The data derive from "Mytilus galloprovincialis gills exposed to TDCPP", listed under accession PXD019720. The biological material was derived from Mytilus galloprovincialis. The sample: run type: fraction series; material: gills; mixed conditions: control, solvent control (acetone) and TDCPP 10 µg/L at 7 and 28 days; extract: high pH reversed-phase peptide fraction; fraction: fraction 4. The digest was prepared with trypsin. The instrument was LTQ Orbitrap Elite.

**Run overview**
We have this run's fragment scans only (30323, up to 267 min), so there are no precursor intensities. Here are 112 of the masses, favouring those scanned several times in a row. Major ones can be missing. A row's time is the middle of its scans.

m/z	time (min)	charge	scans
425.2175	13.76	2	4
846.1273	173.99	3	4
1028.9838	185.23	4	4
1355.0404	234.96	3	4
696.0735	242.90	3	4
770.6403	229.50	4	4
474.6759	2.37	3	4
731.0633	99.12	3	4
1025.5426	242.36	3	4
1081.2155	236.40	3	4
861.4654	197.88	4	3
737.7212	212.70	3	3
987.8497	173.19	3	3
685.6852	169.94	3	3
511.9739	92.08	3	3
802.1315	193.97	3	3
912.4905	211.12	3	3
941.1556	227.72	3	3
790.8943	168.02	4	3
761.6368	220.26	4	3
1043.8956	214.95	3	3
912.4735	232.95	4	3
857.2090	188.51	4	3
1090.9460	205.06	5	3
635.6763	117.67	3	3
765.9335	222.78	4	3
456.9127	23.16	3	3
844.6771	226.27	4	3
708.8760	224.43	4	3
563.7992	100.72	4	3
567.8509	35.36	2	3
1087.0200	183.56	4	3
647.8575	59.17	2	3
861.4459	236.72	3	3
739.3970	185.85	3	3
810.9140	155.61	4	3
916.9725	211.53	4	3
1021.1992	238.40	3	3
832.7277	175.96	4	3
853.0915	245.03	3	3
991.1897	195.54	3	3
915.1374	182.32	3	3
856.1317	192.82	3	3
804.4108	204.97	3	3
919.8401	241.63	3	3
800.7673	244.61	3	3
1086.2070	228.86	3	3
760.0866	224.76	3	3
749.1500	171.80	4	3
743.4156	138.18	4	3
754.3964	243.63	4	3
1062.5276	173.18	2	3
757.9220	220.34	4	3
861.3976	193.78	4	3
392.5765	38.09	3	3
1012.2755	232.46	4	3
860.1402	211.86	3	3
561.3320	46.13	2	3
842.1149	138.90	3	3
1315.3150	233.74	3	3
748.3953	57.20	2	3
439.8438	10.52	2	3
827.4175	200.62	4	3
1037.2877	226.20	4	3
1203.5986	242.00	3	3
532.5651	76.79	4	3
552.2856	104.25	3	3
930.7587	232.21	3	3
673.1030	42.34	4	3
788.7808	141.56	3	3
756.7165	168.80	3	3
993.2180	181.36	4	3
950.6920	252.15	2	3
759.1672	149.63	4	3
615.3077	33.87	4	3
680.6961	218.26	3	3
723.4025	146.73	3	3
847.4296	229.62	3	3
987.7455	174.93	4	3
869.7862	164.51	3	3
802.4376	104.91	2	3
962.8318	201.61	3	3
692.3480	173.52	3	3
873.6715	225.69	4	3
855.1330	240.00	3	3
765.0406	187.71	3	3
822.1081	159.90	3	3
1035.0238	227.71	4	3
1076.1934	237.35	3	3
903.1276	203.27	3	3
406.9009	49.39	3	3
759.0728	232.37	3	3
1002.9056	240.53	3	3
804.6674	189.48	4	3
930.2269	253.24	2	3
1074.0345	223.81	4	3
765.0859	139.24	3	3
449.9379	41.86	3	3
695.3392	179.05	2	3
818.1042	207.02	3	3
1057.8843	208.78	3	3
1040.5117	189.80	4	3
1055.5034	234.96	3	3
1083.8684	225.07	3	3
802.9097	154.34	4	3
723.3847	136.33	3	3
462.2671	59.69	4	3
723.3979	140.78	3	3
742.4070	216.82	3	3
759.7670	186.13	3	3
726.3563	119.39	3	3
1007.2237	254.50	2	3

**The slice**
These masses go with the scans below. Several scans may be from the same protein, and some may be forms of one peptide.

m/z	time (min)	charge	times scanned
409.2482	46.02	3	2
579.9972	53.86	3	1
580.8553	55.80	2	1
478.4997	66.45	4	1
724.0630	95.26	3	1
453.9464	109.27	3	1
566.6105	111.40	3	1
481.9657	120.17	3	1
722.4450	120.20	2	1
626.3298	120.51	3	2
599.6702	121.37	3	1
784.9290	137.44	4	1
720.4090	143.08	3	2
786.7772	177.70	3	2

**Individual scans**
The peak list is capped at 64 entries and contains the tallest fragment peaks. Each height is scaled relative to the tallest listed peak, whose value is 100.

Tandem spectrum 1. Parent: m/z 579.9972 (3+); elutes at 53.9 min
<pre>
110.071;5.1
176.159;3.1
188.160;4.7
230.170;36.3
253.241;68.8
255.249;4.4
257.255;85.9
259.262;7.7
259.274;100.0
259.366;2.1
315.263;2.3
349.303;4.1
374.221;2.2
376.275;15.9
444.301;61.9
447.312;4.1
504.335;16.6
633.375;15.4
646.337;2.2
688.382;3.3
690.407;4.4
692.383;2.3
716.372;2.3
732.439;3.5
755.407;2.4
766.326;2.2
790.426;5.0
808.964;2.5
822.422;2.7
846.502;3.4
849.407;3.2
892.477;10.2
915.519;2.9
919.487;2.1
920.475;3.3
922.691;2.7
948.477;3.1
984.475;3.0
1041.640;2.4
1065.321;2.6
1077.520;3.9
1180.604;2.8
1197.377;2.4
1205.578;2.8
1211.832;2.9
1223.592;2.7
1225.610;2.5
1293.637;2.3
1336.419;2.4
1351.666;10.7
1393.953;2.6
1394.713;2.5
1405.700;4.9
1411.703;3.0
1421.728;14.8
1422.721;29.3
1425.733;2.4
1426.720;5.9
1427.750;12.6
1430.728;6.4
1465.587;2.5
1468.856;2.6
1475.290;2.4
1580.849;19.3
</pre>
Explained peaks:
230.170 whole tag
374.221 b2
376.275 y1
447.312 y2
504.335 y3
633.375 y4
646.337 b8++
732.439 y5
846.502 b4
892.477 y6
Plausible peptides:
1. (+229.16)-GSK(+229.16)DC(+57.02)VEGAK(+229.16)	0.90
From: K Homology domain-containing protein (MGAL_10B007732, A0A8B6CAW3)

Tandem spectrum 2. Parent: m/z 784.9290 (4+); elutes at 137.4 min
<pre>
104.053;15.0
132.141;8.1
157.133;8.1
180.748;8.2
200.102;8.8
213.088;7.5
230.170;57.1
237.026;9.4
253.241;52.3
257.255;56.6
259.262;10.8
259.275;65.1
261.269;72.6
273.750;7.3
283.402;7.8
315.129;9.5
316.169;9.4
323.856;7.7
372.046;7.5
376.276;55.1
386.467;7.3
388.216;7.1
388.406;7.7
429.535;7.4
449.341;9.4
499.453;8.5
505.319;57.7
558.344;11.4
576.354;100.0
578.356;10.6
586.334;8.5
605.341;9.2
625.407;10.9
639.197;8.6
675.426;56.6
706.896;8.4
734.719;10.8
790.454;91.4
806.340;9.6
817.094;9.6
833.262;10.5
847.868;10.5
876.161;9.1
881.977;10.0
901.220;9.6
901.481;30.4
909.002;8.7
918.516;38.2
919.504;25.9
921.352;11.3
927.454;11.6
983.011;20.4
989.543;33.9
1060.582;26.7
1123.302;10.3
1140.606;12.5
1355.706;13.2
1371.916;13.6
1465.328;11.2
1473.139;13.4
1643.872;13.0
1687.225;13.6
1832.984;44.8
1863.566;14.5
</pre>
Explained peaks:
104.053 imm M
200.102 int AQ
230.170 whole tag
315.129 int AQD
316.169 int AML
376.276 y1
505.319 y2
558.344 y3-H2O
576.354 y3
675.426 y4
706.896 b9-H2O++
790.454 y5
901.481 y6-NH3
918.516 y6
989.543 y7
1060.582 y8
1832.984 b13
Plausible peptides:
1. (+229.16)-VK(+229.16)ADRDEASPYAAMLAAQDVAEK(+229.16)	0.90
From: Small subunit ribosomal protein S14e (MGAL_10B035440, A0A8B6EGQ2)

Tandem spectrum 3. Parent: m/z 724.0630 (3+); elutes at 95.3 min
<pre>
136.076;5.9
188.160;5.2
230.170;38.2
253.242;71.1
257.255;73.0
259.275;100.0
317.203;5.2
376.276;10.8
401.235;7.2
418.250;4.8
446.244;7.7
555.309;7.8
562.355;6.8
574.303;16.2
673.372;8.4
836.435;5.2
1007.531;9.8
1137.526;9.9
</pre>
Explained peaks:
136.076 imm Y
230.170 whole tag
317.203 b1
376.276 y1
418.250 a2
446.244 b2
562.355 y2
574.303 b3
673.372 b4
836.435 b5
1137.526 b8
Plausible peptides:
1. (+229.16)-SEQVYEGDNK(+229.16)WK(+229.16)	0.99
From: Aminopeptidase (MGAL_10B019629, A0A8B6D196)

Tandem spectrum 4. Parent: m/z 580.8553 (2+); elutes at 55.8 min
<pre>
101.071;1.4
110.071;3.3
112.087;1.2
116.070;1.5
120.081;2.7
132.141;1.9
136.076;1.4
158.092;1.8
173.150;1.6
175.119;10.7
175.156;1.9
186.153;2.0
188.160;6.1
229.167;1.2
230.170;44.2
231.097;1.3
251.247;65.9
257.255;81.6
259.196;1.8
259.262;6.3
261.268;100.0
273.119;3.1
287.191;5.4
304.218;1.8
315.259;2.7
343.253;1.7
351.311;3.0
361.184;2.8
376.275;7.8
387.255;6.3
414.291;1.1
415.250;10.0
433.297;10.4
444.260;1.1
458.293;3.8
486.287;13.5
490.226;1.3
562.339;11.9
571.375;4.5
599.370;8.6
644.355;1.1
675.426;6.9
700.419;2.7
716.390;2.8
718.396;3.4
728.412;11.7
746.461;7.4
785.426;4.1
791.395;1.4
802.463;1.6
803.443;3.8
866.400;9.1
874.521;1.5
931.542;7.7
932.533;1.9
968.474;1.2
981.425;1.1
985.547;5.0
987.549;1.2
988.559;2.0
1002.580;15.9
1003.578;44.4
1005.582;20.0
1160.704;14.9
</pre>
Explained peaks:
101.071 imm Q
230.170 whole tag
259.196 a1
287.191 b1
376.275 y1
387.255 a2
415.250 b2
433.297 y2
458.293 a3
486.287 b3
562.339 y3
571.375 a4
599.370 b4
675.426 y4
700.419 a5
728.412 b5
746.461 y5
874.521 y6
1160.704 p
Plausible peptides:
1. (+229.16)-GQAIEGK(+229.16)	0.99
From: Signal recognition particle subunit SRP68 (MGAL_10B033792, A0A8B6H4W1)

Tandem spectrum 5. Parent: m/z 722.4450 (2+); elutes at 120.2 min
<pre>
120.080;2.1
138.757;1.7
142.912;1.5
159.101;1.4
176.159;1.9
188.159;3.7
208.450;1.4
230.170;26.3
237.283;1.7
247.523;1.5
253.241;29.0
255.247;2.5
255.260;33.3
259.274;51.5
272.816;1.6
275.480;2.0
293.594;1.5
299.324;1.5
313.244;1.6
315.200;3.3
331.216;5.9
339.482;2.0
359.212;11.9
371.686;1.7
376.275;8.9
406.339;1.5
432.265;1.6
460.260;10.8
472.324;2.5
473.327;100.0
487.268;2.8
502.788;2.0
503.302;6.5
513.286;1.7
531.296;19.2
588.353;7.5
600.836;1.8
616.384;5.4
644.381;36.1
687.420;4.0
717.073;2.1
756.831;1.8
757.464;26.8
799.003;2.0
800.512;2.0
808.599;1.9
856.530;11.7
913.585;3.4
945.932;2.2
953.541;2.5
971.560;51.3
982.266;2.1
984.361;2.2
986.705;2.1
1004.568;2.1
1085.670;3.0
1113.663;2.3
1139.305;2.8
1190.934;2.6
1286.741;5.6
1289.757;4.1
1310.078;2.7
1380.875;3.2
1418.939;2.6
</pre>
Explained peaks:
230.170 whole tag
331.216 a1
359.212 b1
376.275 y1
432.265 a2
460.260 b2
473.327 y2
503.302 a3
513.286 b3-H2O
531.296 b3
588.353 y3
616.384 a4
644.381 b4
687.420 y4
757.464 b5
800.512 y5
856.530 b6
913.585 y6
953.541 b7-H2O
971.560 b7
1085.670 y8
Plausible peptides:
1. (+229.16)-ETALLVDPK(+229.16)	0.99
From: Aminopeptidase (MGAL_10B019629, A0A8B6D196)

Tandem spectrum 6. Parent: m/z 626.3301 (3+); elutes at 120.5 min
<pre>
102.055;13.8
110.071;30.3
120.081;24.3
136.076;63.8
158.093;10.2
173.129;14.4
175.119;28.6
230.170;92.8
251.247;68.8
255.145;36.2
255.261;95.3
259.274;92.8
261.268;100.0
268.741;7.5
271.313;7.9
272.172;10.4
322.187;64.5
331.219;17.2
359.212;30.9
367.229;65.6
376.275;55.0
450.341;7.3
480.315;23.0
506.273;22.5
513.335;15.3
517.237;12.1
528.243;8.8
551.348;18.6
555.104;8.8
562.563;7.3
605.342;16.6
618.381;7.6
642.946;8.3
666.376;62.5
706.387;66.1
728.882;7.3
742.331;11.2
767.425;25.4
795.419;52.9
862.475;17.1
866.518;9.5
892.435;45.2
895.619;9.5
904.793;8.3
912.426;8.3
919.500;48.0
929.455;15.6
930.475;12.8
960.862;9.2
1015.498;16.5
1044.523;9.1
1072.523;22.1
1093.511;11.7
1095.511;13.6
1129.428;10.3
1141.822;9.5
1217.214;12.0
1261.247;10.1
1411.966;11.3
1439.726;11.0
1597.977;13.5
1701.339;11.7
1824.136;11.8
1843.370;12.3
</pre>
Explained peaks:
102.055 imm E
110.071 imm H
120.081 imm F
136.076 imm Y
158.093 y1-NH3
175.119 y1
230.170 whole tag
255.145 y2-NH3
272.172 y2
367.229 b1
480.315 b2
506.273 y4
551.348 b3
605.342 y5
666.376 b4
706.387 y6
767.425 a5
795.419 b5
862.475 y8
919.500 y9
1015.498 b7
1044.523 a8
1072.523 b8
Plausible peptides:
1. (+229.16)-HIADEYGGVTVSFPR	0.99
From: K Homology domain-containing protein (MGAL_10B007732, A0A8B6CAW3)

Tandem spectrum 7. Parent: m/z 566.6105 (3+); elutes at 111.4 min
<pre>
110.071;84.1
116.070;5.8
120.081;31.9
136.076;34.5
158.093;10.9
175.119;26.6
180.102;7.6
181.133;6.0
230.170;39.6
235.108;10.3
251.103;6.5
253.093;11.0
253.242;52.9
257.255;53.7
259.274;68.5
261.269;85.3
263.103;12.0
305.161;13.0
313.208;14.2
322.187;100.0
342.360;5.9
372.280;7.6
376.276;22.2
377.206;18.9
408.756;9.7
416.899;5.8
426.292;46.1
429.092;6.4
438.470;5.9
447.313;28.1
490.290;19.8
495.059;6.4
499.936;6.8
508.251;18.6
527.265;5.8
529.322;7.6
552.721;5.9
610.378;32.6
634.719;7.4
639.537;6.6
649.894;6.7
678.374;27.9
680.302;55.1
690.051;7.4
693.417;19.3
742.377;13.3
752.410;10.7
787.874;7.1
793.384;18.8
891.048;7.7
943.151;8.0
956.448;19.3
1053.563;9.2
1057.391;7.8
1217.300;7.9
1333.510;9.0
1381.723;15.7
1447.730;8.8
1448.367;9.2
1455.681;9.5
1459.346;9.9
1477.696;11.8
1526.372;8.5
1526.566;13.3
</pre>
Explained peaks:
110.071 imm H
120.081 imm F
136.076 imm Y
158.093 y1-NH3
175.119 y1
230.170 whole tag
305.161 y2-NH3
322.187 y2
377.206 b1
426.292 b2-CH4SO
490.290 b2
508.251 y4
678.374 b4-CH4SO
680.302 y6
742.377 b4
793.384 y7
956.448 y8
Plausible peptides:
1. (+229.16)-M(+15.99)LHDYIGDADFR	0.99
From: Aminopeptidase (MGAL_10B019629, A0A8B6D196)

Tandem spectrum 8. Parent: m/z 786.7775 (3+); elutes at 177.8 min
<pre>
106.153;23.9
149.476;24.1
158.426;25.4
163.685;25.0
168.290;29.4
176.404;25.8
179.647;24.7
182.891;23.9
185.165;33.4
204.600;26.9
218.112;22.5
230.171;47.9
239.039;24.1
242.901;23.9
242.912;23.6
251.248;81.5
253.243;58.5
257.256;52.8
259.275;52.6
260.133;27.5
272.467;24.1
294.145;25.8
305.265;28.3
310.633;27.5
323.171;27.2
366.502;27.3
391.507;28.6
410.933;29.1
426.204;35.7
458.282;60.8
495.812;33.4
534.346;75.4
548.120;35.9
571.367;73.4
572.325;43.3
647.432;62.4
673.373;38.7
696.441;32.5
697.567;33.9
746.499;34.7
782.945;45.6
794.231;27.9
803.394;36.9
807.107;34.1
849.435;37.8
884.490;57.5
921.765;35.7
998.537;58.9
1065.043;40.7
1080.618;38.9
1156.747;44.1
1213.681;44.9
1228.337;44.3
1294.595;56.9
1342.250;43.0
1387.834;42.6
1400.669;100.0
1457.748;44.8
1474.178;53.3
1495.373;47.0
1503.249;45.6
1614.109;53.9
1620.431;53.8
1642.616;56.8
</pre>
Explained peaks:
230.171 whole tag
458.282 b2
534.346 y3
571.367 b3
647.432 y4
746.499 y5
884.490 b6
998.537 b7
1400.669 b11
Plausible peptides:
1. (+229.16)-IDLPSENAESDVIVITGK(+229.16)	0.90
From: K Homology domain-containing protein (MGAL_10B007732, A0A8B6CAW3)

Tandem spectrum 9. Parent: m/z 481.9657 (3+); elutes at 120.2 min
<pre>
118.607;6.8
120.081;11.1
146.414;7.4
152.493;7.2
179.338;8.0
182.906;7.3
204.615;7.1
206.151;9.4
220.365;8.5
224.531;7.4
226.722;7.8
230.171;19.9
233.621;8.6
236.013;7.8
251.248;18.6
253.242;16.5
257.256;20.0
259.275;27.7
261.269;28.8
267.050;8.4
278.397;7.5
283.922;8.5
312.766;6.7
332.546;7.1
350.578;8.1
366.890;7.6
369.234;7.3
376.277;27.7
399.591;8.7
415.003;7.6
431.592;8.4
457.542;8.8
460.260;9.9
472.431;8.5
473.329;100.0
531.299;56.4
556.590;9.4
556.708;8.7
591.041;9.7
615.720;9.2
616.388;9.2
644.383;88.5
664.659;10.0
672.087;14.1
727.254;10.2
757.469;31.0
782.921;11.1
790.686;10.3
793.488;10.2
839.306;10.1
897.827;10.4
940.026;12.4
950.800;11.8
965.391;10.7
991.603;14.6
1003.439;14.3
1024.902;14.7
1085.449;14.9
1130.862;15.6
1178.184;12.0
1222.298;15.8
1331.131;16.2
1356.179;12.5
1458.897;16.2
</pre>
The same neutral mass as scan 5, in a different charge state and at about the same time. Recurring here: that scan's b2, b3, b4, b5, y1 and y2.
Explained peaks:
230.171 whole tag
376.277 y1
460.260 b2
473.329 y2
531.299 b3
616.388 a4
644.383 b4
757.469 b5
Plausible peptides:
1. (+229.16)-ETALLVDPK(+229.16)	0.99
From: Aminopeptidase (MGAL_10B019629, A0A8B6D196)

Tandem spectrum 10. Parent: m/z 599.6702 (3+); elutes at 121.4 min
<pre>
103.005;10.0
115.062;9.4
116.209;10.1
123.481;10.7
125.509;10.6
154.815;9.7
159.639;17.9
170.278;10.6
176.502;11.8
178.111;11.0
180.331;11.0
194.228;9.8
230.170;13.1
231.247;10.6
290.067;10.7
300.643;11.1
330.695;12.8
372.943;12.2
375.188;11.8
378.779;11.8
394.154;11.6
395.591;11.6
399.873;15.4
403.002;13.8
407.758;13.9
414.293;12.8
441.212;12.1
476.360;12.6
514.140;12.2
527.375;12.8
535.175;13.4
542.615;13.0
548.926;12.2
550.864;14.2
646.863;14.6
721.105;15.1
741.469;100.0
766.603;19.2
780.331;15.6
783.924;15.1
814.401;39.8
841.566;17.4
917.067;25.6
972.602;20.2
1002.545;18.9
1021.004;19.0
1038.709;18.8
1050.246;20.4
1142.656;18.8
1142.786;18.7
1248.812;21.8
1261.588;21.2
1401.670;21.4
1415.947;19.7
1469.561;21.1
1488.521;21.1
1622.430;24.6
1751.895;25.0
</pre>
Explained peaks: nothing assigned
Plausible peptides: not identified

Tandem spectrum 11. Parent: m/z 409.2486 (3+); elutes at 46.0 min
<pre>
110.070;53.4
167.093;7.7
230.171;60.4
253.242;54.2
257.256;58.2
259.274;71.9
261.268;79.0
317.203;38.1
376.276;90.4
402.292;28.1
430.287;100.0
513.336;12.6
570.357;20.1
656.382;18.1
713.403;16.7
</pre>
Explained peaks:
110.070 imm H
230.171 whole tag
317.203 b1
376.276 y1
402.292 a2
430.287 b2
513.336 y2
570.357 y3
656.382 b4
713.403 b5
Plausible peptides:
1. (+229.16)-SIPEGHK(+229.16)	0.99
From: Signal recognition particle subunit SRP68 (MGAL_10B033792, A0A8B6H4W1)

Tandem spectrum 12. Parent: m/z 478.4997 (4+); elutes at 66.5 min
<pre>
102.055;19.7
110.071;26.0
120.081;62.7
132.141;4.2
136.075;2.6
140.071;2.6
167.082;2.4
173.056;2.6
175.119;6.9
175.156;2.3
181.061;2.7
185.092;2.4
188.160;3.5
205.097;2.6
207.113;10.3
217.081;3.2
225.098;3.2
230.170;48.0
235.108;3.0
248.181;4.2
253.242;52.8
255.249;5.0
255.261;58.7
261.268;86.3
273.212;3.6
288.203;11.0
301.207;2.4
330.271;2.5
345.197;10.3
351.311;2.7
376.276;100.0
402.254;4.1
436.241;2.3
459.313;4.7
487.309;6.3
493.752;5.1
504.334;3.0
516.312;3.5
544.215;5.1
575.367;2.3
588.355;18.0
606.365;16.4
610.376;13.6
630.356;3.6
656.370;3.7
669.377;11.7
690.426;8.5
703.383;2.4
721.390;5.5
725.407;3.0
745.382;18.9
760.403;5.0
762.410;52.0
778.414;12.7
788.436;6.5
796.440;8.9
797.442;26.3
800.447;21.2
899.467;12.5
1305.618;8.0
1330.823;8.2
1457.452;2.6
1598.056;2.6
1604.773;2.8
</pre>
Explained peaks:
102.055 imm E
110.071 imm H
120.081 imm F
173.056 int GD
205.097 int FG
207.113 int SF-CO
225.098 int HS
230.170 whole tag
235.108 int SF
376.276 y1
459.313 y2-H2O
493.752 b6++
516.312 b2-NH3
588.355 y3-H2O
606.365 y3
630.356 b3-NH3
703.383 y4-H2O
721.390 y4
745.382 b4-NH3
760.403 y5-H2O
762.410 b4
778.414 y5
899.467 b5
1305.618 b9
Plausible peptides:
1. (+229.16)-RFNDHSFGDETK(+229.16)	0.99
From: K Homology domain-containing protein (MGAL_10B007732, A0A8B6CAW3)

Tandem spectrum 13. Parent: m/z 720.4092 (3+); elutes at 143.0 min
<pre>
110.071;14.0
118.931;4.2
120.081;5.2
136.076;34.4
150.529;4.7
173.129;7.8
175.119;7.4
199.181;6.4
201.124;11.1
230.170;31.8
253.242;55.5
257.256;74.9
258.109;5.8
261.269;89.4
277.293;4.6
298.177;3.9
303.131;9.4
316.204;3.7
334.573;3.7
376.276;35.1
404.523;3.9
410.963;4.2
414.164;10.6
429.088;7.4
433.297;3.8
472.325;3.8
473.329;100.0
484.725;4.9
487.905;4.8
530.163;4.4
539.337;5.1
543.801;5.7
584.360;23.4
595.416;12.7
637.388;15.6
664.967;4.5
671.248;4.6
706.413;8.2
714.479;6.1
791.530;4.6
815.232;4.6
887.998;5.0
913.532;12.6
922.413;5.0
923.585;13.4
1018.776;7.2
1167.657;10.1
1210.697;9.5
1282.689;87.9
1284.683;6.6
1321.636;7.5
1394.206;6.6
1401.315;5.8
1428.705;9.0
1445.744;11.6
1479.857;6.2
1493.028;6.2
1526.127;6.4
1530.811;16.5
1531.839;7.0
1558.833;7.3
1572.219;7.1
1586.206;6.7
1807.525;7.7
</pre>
Explained peaks:
136.076 imm Y
230.170 whole tag
376.276 y1
473.329 y2
584.360 y3-NH3
595.416 b3-NH3
671.248 int PVDEDD
714.479 y4
791.530 b5-NH3
923.585 b6
1167.657 b8
1282.689 b9
1428.705 b10-NH3
1445.744 b10
1558.833 b11
Plausible peptides:
1. (+229.16)-IRLPVDEDDYLQPK(+229.16)	0.99
From: Receptor protein-tyrosine kinase (MGAL_10B061087, A0A8B6FI21)

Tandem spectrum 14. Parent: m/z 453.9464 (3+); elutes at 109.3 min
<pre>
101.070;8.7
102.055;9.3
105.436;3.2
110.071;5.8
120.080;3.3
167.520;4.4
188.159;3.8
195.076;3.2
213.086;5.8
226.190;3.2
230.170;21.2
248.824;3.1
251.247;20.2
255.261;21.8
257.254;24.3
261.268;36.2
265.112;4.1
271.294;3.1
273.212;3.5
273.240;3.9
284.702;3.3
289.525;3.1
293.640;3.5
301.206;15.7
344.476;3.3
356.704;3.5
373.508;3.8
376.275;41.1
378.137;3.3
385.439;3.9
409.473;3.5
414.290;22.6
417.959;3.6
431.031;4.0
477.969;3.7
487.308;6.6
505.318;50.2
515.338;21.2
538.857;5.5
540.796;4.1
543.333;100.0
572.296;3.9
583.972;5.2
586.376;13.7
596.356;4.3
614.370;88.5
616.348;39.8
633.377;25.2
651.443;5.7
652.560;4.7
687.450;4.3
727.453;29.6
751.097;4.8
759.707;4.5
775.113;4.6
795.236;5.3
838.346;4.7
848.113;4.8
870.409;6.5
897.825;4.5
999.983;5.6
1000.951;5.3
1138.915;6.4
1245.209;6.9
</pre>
Explained peaks:
101.070 imm Q
102.055 imm E
230.170 whole tag
273.212 a1
301.206 b1
376.275 y1
414.290 b2
487.308 y2-H2O
505.318 y2
515.338 a3
543.333 b3
586.376 a4
596.356 b4-H2O
614.370 b4
616.348 y3-NH3
633.377 y3
727.453 b5
Plausible peptides:
1. (+229.16)-ALEALQEK(+229.16)	0.99
From: K Homology domain-containing protein (MGAL_10B007732, A0A8B6CAW3)

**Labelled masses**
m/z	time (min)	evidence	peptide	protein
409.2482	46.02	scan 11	(+229.16)-SIPEGHK(+229.16)	Signal recognition particle subunit SRP68 (A0A8B6H4W1)
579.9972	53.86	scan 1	(+229.16)-GSK(+229.16)DC(+57.02)VEGAK(+229.16)	K Homology domain-containing protein (A0A8B6CAW3)
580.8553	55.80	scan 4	(+229.16)-GQAIEGK(+229.16)	Signal recognition particle subunit SRP68 (A0A8B6H4W1)
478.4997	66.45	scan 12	(+229.16)-RFNDHSFGDETK(+229.16)	K Homology domain-containing protein (A0A8B6CAW3)
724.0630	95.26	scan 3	(+229.16)-SEQVYEGDNK(+229.16)WK(+229.16)	Aminopeptidase (A0A8B6D196)
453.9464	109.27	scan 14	(+229.16)-ALEALQEK(+229.16)	K Homology domain-containing protein (A0A8B6CAW3)
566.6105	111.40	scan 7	(+229.16)-M(+15.99)LHDYIGDADFR	Aminopeptidase (A0A8B6D196)
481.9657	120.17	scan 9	(+229.16)-ETALLVDPK(+229.16)	Aminopeptidase (A0A8B6D196)
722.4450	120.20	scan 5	(+229.16)-ETALLVDPK(+229.16)	Aminopeptidase (A0A8B6D196)
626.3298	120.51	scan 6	(+229.16)-HIADEYGGVTVSFPR	K Homology domain-containing protein (A0A8B6CAW3)
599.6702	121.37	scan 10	no label	-
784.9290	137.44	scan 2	(+229.16)-VK(+229.16)ADRDEASPYAAMLAAQDVAEK(+229.16)	Small subunit ribosomal protein S14e (A0A8B6EGQ2)
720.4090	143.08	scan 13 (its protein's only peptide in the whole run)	(+229.16)-IRLPVDEDDYLQPK(+229.16)	Receptor protein-tyrosine kinase (A0A8B6FI21) (rests on one peptide)
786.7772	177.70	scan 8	(+229.16)-IDLPSENAESDVIVITGK(+229.16)	K Homology domain-containing protein (A0A8B6CAW3)

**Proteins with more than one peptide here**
- Scans 1, 6, 8, 12 and 14: 5 peptides of K Homology domain-containing protein (MGAL_10B007732, A0A8B6CAW3). These scans cover residues 78-89, 605-622, 815-829, 841-850 and 1028-1035 of its 1268 residues.
- Scans 3, 5, 7 and 9: 3 peptides of Aminopeptidase (MGAL_10B019629, A0A8B6D196). These scans cover residues 247-258, 355-363 and 474-485 of its 939 residues.
- Scans 4 and 11: 2 peptides of Signal recognition particle subunit SRP68 (MGAL_10B033792, A0A8B6H4W1). These scans cover residues 342-348 and 386-392 of its 602 residues.